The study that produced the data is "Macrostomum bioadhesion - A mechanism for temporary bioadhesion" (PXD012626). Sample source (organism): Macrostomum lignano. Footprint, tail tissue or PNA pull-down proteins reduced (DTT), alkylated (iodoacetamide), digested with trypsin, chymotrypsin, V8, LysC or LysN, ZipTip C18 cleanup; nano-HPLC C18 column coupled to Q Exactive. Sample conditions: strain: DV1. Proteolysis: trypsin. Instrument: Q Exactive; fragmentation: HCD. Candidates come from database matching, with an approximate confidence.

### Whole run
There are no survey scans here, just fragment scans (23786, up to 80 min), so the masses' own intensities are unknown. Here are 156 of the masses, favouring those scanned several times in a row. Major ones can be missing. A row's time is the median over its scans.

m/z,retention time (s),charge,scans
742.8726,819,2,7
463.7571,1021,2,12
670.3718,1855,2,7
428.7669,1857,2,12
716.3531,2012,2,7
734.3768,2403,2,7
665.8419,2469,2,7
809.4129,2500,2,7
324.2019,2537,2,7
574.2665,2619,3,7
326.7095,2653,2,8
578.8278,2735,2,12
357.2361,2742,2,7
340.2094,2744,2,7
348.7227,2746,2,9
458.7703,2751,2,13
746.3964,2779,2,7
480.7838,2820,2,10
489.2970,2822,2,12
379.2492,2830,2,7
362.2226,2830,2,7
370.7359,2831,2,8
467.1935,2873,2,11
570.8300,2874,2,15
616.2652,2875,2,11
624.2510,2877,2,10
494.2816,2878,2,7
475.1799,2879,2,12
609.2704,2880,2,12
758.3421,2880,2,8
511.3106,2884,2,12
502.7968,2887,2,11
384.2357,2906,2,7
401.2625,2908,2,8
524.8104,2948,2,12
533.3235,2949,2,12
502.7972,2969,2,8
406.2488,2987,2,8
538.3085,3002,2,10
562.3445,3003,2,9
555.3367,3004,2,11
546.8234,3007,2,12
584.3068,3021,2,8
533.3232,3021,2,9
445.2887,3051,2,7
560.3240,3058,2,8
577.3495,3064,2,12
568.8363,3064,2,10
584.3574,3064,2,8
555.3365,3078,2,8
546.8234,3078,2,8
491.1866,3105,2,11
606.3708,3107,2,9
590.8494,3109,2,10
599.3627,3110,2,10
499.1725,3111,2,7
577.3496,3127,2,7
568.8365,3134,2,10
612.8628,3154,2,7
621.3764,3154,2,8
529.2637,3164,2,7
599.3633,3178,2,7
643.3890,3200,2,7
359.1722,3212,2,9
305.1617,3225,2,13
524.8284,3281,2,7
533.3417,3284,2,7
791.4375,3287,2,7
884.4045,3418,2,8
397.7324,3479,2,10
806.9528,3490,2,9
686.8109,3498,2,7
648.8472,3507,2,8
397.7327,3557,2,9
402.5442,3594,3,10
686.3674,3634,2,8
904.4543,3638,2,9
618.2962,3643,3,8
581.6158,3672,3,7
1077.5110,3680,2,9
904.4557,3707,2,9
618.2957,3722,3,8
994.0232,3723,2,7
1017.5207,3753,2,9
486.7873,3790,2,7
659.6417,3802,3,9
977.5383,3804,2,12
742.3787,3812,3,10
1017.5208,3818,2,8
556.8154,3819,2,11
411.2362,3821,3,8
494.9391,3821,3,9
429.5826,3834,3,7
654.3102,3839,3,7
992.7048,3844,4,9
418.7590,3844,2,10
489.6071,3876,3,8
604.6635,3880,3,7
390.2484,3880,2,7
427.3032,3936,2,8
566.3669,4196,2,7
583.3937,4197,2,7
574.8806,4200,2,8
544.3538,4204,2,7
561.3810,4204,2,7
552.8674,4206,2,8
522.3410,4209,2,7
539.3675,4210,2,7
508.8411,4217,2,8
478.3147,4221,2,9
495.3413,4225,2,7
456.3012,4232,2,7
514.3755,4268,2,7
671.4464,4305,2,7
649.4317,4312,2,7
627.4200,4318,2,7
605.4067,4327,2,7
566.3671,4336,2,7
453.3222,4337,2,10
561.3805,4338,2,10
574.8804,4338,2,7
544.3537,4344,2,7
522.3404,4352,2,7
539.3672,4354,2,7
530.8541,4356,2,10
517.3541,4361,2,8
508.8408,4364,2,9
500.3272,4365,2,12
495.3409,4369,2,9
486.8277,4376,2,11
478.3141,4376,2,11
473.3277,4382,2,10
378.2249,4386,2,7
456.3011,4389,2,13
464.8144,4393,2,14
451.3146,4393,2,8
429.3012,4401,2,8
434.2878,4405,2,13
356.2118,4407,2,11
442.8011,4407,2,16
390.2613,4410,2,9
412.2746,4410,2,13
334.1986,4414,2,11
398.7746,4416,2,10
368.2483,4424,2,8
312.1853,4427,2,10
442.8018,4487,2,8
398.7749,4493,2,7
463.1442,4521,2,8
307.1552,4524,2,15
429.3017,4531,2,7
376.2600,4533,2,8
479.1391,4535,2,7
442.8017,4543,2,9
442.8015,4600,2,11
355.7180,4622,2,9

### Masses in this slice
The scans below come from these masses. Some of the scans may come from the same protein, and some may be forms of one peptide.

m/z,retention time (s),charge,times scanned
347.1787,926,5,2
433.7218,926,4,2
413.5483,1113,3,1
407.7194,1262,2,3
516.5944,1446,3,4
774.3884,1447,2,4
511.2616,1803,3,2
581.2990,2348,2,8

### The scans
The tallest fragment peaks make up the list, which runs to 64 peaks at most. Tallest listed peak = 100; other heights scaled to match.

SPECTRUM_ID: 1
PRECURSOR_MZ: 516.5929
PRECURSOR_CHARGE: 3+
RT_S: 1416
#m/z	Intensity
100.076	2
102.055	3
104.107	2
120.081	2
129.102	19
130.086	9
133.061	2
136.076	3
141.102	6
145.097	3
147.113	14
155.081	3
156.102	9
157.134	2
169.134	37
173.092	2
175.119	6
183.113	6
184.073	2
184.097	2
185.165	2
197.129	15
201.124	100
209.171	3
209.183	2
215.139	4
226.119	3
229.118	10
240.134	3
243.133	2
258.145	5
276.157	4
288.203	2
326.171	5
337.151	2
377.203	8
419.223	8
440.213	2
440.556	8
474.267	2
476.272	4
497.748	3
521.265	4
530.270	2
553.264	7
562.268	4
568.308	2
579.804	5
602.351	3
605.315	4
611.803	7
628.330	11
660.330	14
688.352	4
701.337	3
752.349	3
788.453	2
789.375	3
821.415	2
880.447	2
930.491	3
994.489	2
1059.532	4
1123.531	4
Ion assignments: 147.113 -> y1, 276.157 -> y2, 377.203 -> y3, 476.272 -> y4, 605.315 -> y5, 752.349 -> y6, 880.447 -> y7, 994.489 -> y8, 497.748 -> y8^2, 1123.531 -> y9, 562.268 -> y9^2, 611.803 -> y10^2, 660.330 -> y11^2, 440.556 -> y11^3, 229.118 -> b2, 326.171 -> b3, 701.337 -> b12^2, 129.102 -> y1-H2O, 130.086 -> y1-NH3, 258.145 -> y2-H2O, 688.352 -> y6-CH4SO, 930.491 -> y8-CH4SO, 1059.532 -> y9-CH4SO, 530.270 -> y9-CH4SO^2, 553.264 -> y9-H2O^2, 579.804 -> y10-CH4SO^2, 628.330 -> y11-CH4SO^2, 201.124 -> a2, 169.134 -> int(PV-CO), 197.129 -> int(PV), 440.213 -> int(PVEN), 568.308 -> int(PVENK), 102.055 -> imm(E)
Top candidate: DIPVENKM[+15.9949]EVTEK
Match probability: 99%
Next best: -
Source protein: SHSP domain-containing protein (BOX15_Mlig011207g2, A0A267EKQ7)

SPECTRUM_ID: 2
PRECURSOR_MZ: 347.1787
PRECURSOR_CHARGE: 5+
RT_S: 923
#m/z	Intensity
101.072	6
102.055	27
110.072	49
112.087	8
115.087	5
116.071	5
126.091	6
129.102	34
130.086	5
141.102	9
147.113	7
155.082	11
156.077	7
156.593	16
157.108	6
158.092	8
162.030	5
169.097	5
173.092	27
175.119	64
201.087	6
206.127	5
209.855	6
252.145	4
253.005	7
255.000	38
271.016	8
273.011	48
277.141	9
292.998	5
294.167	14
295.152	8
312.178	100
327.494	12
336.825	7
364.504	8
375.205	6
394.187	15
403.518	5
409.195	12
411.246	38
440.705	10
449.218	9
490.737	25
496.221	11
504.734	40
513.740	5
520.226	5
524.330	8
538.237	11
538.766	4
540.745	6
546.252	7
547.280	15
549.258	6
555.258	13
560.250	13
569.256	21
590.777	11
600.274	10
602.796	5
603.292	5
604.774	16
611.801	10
Ion assignments: 175.119 -> y1, 312.178 -> y2, 156.593 -> y2^2, 411.246 -> y3, 206.127 -> y3^2, 524.330 -> y4, 375.205 -> y9^3, 201.087 -> b2, 540.745 -> b9^2, 604.774 -> b10^2, 403.518 -> b10^3, 157.108 -> y1-H2O, 158.092 -> y1-NH3, 294.167 -> y2-H2O, 295.152 -> y2-NH3, 173.092 -> a2, 409.195 -> int(HRD), 538.237 -> int(EHRD), 101.072 -> imm(Q), 102.055 -> imm(E), 110.072 -> imm(H), 112.087 -> imm(R-NH3)
Top candidate: AEHRDEREGQLVHR
Match probability: 99%
Next best: -
Source protein: SHSP domain-containing protein (BOX15_Mlig011207g2, A0A267EKQ7)

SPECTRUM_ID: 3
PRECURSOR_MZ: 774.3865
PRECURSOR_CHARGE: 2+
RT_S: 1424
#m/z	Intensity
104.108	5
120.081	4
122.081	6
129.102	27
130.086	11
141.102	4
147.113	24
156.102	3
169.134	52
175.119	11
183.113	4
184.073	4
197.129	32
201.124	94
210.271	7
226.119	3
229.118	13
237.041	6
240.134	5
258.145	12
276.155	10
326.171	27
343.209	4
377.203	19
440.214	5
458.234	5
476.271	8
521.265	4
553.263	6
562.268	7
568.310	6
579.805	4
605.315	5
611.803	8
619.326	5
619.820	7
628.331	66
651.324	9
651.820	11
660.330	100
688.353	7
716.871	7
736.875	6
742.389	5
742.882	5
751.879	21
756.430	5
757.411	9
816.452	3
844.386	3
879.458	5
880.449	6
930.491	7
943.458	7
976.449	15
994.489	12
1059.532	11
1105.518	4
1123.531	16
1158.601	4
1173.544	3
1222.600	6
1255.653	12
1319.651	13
Same neutral mass as scan 1, at another charge and at about the same time. The peaks in common include that scan's y4, y5, y7, y8, y9, y9^2, y10^2 and y11^2.
Ion assignments: 147.113 -> y1, 276.155 -> y2, 377.203 -> y3, 476.271 -> y4, 605.315 -> y5, 880.449 -> y7, 994.489 -> y8, 1123.531 -> y9, 562.268 -> y9^2, 1222.600 -> y10, 611.803 -> y10^2, 1319.651 -> y11, 660.330 -> y11^2, 716.871 -> y12^2, 229.118 -> b2, 326.171 -> b3, 943.458 -> b8, 129.102 -> y1-H2O, 130.086 -> y1-NH3, 258.145 -> y2-H2O, 688.353 -> y6-CH4SO, 816.452 -> y7-CH4SO, 930.491 -> y8-CH4SO, 1059.532 -> y9-CH4SO, 1105.518 -> y9-H2O, 553.263 -> y9-H2O^2, 1158.601 -> y10-CH4SO, 579.805 -> y10-CH4SO^2, 1255.653 -> y11-CH4SO, 628.331 -> y11-CH4SO^2, 651.324 -> y11-H2O^2, 651.820 -> y11-NH3^2, 879.458 -> b8-CH4SO, 201.124 -> a2, 742.389 -> precursor-CH4SO^2, 169.134 -> int(PV-CO), 197.129 -> int(PV), 440.214 -> int(PVEN), 568.310 -> int(PVENK)
Top candidate: DIPVENKM[+15.9949]EVTEK
Match probability: 99%
Next best: -
Source protein: SHSP domain-containing protein (BOX15_Mlig011207g2, A0A267EKQ7)

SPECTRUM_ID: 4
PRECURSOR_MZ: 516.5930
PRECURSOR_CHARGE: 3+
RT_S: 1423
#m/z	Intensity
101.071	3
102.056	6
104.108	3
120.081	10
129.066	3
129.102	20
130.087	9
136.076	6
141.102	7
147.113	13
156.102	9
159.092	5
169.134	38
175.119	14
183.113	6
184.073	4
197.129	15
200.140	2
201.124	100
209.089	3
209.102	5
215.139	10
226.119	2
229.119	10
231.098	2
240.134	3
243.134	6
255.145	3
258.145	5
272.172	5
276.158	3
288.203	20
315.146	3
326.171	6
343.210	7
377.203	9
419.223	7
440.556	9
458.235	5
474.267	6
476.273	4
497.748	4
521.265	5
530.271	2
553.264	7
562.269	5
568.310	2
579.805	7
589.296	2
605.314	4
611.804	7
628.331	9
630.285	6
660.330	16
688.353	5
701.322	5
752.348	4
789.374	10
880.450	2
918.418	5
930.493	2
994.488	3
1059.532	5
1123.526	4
Same precursor as scan 1 and at about the same time. Shared peaks include that scan's y7, y8, y8^2, y9, y9^2, y10^2, y11^2 and y11^3.
Ion assignments: 147.113 -> y1, 276.158 -> y2, 377.203 -> y3, 476.273 -> y4, 605.314 -> y5, 752.348 -> y6, 880.450 -> y7, 994.488 -> y8, 497.748 -> y8^2, 1123.526 -> y9, 562.269 -> y9^2, 611.804 -> y10^2, 660.330 -> y11^2, 440.556 -> y11^3, 229.119 -> b2, 326.171 -> b3, 129.102 -> y1-H2O, 130.087 -> y1-NH3, 258.145 -> y2-H2O, 688.353 -> y6-CH4SO, 930.493 -> y8-CH4SO, 1059.532 -> y9-CH4SO, 530.271 -> y9-CH4SO^2, 553.264 -> y9-H2O^2, 579.805 -> y10-CH4SO^2, 628.331 -> y11-CH4SO^2, 201.124 -> a2, 169.134 -> int(PV-CO), 197.129 -> int(PV), 231.098 -> int(TE), 568.310 -> int(PVENK), 102.056 -> imm(E)
Top candidate: DIPVENKM[+15.9949]EVTEK
Match probability: 99%
Next best: -
Source protein: SHSP domain-containing protein (BOX15_Mlig011207g2, A0A267EKQ7)

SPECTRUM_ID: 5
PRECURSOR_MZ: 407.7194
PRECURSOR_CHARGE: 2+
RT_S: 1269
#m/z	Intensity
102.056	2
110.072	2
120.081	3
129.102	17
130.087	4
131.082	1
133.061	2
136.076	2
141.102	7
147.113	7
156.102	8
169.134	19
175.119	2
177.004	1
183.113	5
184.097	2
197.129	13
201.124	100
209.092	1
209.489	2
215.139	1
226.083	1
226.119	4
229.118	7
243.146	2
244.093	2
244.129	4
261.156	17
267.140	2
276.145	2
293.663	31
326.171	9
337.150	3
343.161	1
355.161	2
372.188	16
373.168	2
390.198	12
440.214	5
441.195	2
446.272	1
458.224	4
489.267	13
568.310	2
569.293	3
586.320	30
Compared with scan 1, this peptide measures about 733.33 Da lighter. The peaks in common include that scan's b2, b3 and y1. Shifted by that mass, divided by the ion's charge: scan 1's y8 to 261.156 (y2 here), y9 to 390.198 (y3 here), y11^2 to 293.663 (y5^2 here).
Ion assignments: 147.113 -> y1, 261.156 -> y2, 390.198 -> y3, 489.267 -> y4, 586.320 -> y5, 293.663 -> y5^2, 229.118 -> b2, 326.171 -> b3, 129.102 -> y1-H2O, 130.087 -> y1-NH3, 243.146 -> y2-H2O, 244.129 -> y2-NH3, 372.188 -> y3-H2O, 373.168 -> y3-NH3, 568.310 -> y5-H2O, 569.293 -> y5-NH3, 201.124 -> a2, 169.134 -> int(PV-CO), 197.129 -> int(PV), 226.083 -> int(EN-H2O), 244.093 -> int(EN), 343.161 -> int(VEN), 440.214 -> int(PVEN), 102.056 -> imm(E)
Top candidate: DIPVENK
Match probability: 99%
Next best: -
Source protein: SHSP domain-containing protein (BOX15_Mlig011207g2, A0A267EKQ7)

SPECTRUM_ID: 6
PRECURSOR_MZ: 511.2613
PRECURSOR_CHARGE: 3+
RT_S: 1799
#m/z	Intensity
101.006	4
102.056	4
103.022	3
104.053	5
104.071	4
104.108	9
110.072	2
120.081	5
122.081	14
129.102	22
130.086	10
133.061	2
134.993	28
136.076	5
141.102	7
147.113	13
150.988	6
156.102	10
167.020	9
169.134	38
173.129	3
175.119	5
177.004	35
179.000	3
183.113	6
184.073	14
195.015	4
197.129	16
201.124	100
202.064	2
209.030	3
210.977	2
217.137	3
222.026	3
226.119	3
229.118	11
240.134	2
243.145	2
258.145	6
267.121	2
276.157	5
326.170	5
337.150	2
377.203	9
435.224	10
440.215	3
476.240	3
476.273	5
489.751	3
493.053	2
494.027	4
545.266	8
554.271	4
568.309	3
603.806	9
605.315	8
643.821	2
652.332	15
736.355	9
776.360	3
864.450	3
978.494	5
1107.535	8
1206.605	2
Compared with scan 1, the neutral mass is about 15.99 Da lighter. Recurring here: that scan's b2, b3, y1, y2, y3, y4 and y5. Shifted by that mass, divided by the ion's charge: that scan's y6 to 736.355, y7 to 864.450, y8 to 978.494, y8^2 to 489.751, y9 to 1107.535.
Ion assignments: 147.113 -> y1, 276.157 -> y2, 377.203 -> y3, 476.273 -> y4, 605.315 -> y5, 736.355 -> y6, 864.450 -> y7, 978.494 -> y8, 489.751 -> y8^2, 1107.535 -> y9, 1206.605 -> y10, 603.806 -> y10^2, 652.332 -> y11^2, 435.224 -> y11^3, 229.118 -> b2, 326.170 -> b3, 129.102 -> y1-H2O, 130.086 -> y1-NH3, 258.145 -> y2-H2O, 545.266 -> y9-H2O^2, 643.821 -> y11-NH3^2, 201.124 -> a2, 169.134 -> int(PV-CO), 197.129 -> int(PV), 243.145 -> int(NK), 440.215 -> int(PVEN), 568.309 -> int(PVENK), 102.056 -> imm(E), 104.053 -> imm(M)
Top candidate: DIPVENKMEVTEK
Match probability: 99%
Next best: -
Source protein: SHSP domain-containing protein (BOX15_Mlig011207g2, A0A267EKQ7)

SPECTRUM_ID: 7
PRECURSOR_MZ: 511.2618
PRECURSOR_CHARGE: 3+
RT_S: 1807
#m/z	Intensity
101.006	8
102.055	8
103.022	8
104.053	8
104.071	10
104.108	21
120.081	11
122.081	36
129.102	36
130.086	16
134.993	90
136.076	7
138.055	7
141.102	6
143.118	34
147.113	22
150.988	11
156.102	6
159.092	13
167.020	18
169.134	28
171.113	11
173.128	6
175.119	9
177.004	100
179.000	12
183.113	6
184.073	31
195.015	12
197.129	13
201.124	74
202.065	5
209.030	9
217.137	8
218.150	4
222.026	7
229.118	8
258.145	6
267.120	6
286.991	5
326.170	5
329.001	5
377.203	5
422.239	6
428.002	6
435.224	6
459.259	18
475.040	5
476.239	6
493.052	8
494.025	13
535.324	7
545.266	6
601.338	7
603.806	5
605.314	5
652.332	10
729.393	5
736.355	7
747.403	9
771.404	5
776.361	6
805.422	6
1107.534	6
The same precursor as scan 6 and at about the same time. Recurring here: scan 6's y1, y3, y5, y6, y9, y10^2, y11^2 and y11^3.
Ion assignments: 147.113 -> y1, 377.203 -> y3, 605.314 -> y5, 736.355 -> y6, 1107.534 -> y9, 603.806 -> y10^2, 652.332 -> y11^2, 435.224 -> y11^3, 229.118 -> b2, 326.170 -> b3, 129.102 -> y1-H2O, 130.086 -> y1-NH3, 258.145 -> y2-H2O, 545.266 -> y9-H2O^2, 201.124 -> a2, 102.055 -> imm(E), 104.053 -> imm(M)
Top candidate: DIPVENKMEVTEK
Match probability: 99%
Next best: -
Source protein: SHSP domain-containing protein (BOX15_Mlig011207g2, A0A267EKQ7)

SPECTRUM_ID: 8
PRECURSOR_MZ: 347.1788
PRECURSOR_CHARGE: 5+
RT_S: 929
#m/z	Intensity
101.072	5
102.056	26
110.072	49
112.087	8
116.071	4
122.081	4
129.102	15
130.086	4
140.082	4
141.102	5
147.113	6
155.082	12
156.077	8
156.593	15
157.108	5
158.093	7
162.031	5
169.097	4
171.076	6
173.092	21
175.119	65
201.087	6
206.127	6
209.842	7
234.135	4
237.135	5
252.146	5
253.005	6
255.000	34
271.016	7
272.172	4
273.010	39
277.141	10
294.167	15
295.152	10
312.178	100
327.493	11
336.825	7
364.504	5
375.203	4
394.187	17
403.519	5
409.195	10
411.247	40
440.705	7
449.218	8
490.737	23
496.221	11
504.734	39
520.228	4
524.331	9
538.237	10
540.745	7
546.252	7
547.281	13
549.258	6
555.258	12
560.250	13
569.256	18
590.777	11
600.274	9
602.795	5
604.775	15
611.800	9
The same precursor as scan 2 and at about the same time. Shared peaks include that scan's b10^3, y1, y2, y2^2, y3, y3^2, y4 and y9^3.
Ion assignments: 175.119 -> y1, 312.178 -> y2, 156.593 -> y2^2, 411.247 -> y3, 206.127 -> y3^2, 524.331 -> y4, 375.203 -> y9^3, 201.087 -> b2, 540.745 -> b9^2, 604.775 -> b10^2, 403.519 -> b10^3, 157.108 -> y1-H2O, 158.093 -> y1-NH3, 294.167 -> y2-H2O, 295.152 -> y2-NH3, 173.092 -> a2, 237.135 -> int(VH), 409.195 -> int(HRD), 538.237 -> int(EHRD), 101.072 -> imm(Q), 102.056 -> imm(E), 110.072 -> imm(H), 112.087 -> imm(R-NH3)
Top candidate: AEHRDEREGQLVHR
Match probability: 99%
Next best: -
Source protein: SHSP domain-containing protein (BOX15_Mlig011207g2, A0A267EKQ7)

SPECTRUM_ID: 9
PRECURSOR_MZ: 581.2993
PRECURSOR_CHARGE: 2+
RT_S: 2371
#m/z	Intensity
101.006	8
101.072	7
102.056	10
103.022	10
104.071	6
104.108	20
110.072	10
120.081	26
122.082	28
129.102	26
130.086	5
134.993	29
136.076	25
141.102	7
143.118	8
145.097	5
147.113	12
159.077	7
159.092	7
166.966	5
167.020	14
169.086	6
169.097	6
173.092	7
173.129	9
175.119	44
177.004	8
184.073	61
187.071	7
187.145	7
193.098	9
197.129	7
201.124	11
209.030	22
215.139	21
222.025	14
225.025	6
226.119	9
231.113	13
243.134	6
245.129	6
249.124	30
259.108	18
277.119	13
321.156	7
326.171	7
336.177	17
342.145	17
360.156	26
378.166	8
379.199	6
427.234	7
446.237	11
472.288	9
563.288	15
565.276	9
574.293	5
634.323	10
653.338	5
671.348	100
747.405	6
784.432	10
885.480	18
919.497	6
Ion assignments: 175.119 -> y1, 446.237 -> y4, 574.293 -> y5, 671.348 -> y6, 336.177 -> y6^2, 784.432 -> y7, 885.480 -> y8, 277.119 -> b2, 378.166 -> b3, 653.338 -> y6-H2O, 259.108 -> b2-H2O, 360.156 -> b3-H2O, 102.056 -> a1, 249.124 -> a2, 101.072 -> imm(Q), 120.081 -> imm(F)
Top candidate: EFTLPQGVDR
Match probability: 99%
Next best: -
Source protein: SHSP domain-containing protein (BOX15_Mlig011207g2, A0A267EKQ7)

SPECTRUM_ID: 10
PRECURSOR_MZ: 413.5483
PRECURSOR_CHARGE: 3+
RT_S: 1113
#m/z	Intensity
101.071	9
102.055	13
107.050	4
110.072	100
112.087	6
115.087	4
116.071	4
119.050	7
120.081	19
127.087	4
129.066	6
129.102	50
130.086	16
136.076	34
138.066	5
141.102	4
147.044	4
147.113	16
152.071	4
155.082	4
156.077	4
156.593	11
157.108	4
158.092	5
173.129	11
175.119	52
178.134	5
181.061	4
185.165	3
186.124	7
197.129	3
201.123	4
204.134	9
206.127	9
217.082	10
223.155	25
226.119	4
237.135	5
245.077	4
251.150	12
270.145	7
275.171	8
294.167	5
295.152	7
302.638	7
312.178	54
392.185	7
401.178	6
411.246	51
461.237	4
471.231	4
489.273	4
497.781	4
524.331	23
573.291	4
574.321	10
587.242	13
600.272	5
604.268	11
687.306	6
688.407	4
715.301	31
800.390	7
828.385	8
Against scan 2, the neutral mass is about 493.23 Da lighter. Recurring here: that scan's y1, y2, y2^2, y3, y3^2 and y4.
Ion assignments: 175.119 -> y1, 312.178 -> y2, 156.593 -> y2^2, 411.246 -> y3, 206.127 -> y3^2, 524.331 -> y4, 497.781 -> y8^2, 245.077 -> b2, 401.178 -> b3, 587.242 -> b5, 715.301 -> b6, 828.385 -> b7, 157.108 -> y1-H2O, 158.092 -> y1-NH3, 294.167 -> y2-H2O, 295.152 -> y2-NH3, 489.273 -> y8-NH3^2, 217.082 -> a2, 687.306 -> a6, 800.390 -> a7, 237.135 -> int(VH), 471.231 -> int(REGQ), 101.071 -> imm(Q), 102.055 -> imm(E), 110.072 -> imm(H), 112.087 -> imm(R-NH3)
Top candidate: DEREGQLVHR
Match probability: 99%
Next best: -
Source protein: SHSP domain-containing protein (BOX15_Mlig011207g2, A0A267EKQ7)

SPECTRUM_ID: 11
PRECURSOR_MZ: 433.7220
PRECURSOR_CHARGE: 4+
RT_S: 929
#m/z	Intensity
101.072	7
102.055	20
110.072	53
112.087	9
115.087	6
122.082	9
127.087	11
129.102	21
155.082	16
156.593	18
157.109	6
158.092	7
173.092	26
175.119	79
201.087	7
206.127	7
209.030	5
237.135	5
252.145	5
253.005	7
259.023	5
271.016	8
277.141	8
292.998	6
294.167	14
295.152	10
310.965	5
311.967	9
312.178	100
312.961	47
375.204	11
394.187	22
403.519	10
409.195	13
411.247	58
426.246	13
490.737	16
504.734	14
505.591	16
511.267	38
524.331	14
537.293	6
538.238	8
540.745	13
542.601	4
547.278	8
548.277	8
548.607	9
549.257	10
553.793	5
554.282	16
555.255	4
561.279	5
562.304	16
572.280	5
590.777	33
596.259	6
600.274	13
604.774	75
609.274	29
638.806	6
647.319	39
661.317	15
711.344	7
The same neutral mass as scan 8, in a different charge state and at about the same time. Shared peaks include that scan's b10^3, y1, y2, y2^2, y3, y3^2, y4 and y9^3.
Ion assignments: 175.119 -> y1, 312.178 -> y2, 156.593 -> y2^2, 411.247 -> y3, 206.127 -> y3^2, 524.331 -> y4, 562.304 -> y9^2, 375.204 -> y9^3, 511.267 -> y12^3, 554.282 -> y13^3, 201.087 -> b2, 609.274 -> b5, 540.745 -> b9^2, 604.774 -> b10^2, 403.519 -> b10^3, 661.317 -> b11^2, 157.109 -> y1-H2O, 158.092 -> y1-NH3, 294.167 -> y2-H2O, 295.152 -> y2-NH3, 553.793 -> y9-NH3^2, 596.259 -> b10-NH3^2, 173.092 -> a2, 237.135 -> int(VH), 409.195 -> int(HRD), 538.238 -> int(EHRD), 101.072 -> imm(Q), 102.055 -> imm(E), 110.072 -> imm(H), 112.087 -> imm(R-NH3)
Top candidate: AEHRDEREGQLVHR
Match probability: 99%
Next best: -
Source protein: SHSP domain-containing protein (BOX15_Mlig011207g2, A0A267EKQ7)

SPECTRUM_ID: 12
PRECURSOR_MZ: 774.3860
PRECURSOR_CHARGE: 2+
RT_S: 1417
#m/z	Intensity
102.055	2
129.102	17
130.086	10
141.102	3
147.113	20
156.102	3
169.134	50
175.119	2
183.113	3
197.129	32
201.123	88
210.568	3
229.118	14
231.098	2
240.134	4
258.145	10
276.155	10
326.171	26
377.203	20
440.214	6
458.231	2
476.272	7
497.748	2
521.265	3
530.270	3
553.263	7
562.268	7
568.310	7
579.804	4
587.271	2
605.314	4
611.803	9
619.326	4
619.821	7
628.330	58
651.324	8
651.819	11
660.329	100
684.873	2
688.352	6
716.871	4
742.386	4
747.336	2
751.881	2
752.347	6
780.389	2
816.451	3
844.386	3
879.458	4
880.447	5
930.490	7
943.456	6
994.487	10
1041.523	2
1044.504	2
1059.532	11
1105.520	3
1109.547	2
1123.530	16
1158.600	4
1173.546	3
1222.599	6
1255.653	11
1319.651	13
Same neutral mass as scan 4, at another charge and at about the same time. Recurring here: that scan's y6, y7, y8, y8^2, y9, y9^2, y10^2 and y11^2.
Ion assignments: 147.113 -> y1, 276.155 -> y2, 377.203 -> y3, 476.272 -> y4, 605.314 -> y5, 752.347 -> y6, 880.447 -> y7, 994.487 -> y8, 497.748 -> y8^2, 1123.530 -> y9, 562.268 -> y9^2, 1222.599 -> y10, 611.803 -> y10^2, 1319.651 -> y11, 660.329 -> y11^2, 716.871 -> y12^2, 229.118 -> b2, 326.171 -> b3, 943.456 -> b8, 129.102 -> y1-H2O, 130.086 -> y1-NH3, 258.145 -> y2-H2O, 688.352 -> y6-CH4SO, 816.451 -> y7-CH4SO, 930.490 -> y8-CH4SO, 1059.532 -> y9-CH4SO, 1105.520 -> y9-H2O, 530.270 -> y9-CH4SO^2, 553.263 -> y9-H2O^2, 1158.600 -> y10-CH4SO, 579.804 -> y10-CH4SO^2, 1255.653 -> y11-CH4SO, 628.330 -> y11-CH4SO^2, 651.324 -> y11-H2O^2, 651.819 -> y11-NH3^2, 684.873 -> y12-CH4SO^2, 879.458 -> b8-CH4SO, 201.123 -> a2, 742.386 -> precursor-CH4SO^2, 169.134 -> int(PV-CO), 197.129 -> int(PV), 231.098 -> int(TE), 440.214 -> int(PVEN), 568.310 -> int(PVENK), 102.055 -> imm(E)
Top candidate: DIPVENKM[+15.9949]EVTEK
Match probability: 99%
Next best: -
Source protein: SHSP domain-containing protein (BOX15_Mlig011207g2, A0A267EKQ7)

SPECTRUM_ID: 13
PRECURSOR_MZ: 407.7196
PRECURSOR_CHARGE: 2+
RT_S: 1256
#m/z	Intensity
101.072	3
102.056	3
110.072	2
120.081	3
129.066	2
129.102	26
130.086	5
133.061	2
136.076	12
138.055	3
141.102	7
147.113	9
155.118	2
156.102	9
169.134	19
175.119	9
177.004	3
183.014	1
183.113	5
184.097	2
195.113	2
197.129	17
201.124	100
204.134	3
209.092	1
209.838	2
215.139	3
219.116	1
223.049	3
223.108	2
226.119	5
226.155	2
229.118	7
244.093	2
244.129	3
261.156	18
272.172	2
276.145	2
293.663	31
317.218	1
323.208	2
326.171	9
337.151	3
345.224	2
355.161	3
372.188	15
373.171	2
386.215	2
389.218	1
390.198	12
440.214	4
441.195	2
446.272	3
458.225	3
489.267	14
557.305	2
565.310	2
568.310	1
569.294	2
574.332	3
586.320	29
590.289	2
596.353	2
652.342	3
The same precursor as scan 5 and at about the same time. Shared peaks include that scan's b2, b3, y1, y2, y3, y4, y5 and y5^2.
Ion assignments: 147.113 -> y1, 261.156 -> y2, 390.198 -> y3, 489.267 -> y4, 586.320 -> y5, 293.663 -> y5^2, 229.118 -> b2, 326.171 -> b3, 129.102 -> y1-H2O, 130.086 -> y1-NH3, 244.129 -> y2-NH3, 372.188 -> y3-H2O, 373.171 -> y3-NH3, 568.310 -> y5-H2O, 569.294 -> y5-NH3, 201.124 -> a2, 169.134 -> int(PV-CO), 197.129 -> int(PV), 244.093 -> int(EN), 440.214 -> int(PVEN), 102.056 -> imm(E)
Top candidate: DIPVENK
Match probability: 99%
Next best: -
Source protein: SHSP domain-containing protein (BOX15_Mlig011207g2, A0A267EKQ7)

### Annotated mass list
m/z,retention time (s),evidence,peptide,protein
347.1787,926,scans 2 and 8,AEHRDEREGQLVHR,SHSP domain-containing protein (A0A267EKQ7)
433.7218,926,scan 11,AEHRDEREGQLVHR,SHSP domain-containing protein (A0A267EKQ7)
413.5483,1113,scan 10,DEREGQLVHR,SHSP domain-containing protein (A0A267EKQ7)
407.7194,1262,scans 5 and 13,DIPVENK,SHSP domain-containing protein (A0A267EKQ7)
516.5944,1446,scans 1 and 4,DIPVENKM[+15.9949]EVTEK,SHSP domain-containing protein (A0A267EKQ7)
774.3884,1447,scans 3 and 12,DIPVENKM[+15.9949]EVTEK,SHSP domain-containing protein (A0A267EKQ7)
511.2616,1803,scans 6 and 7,DIPVENKMEVTEK,SHSP domain-containing protein (A0A267EKQ7)
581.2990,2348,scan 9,EFTLPQGVDR,SHSP domain-containing protein (A0A267EKQ7)

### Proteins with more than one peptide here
- Scans 1, 2, 3, 4, 5, 6, 7, 8, 9, 10, 11, 12 and 13: 5 peptides of SHSP domain-containing protein (BOX15_Mlig011207g2, A0A267EKQ7). These scans cover residues 207-220, 225-234 and 263-275 of its 275 residues.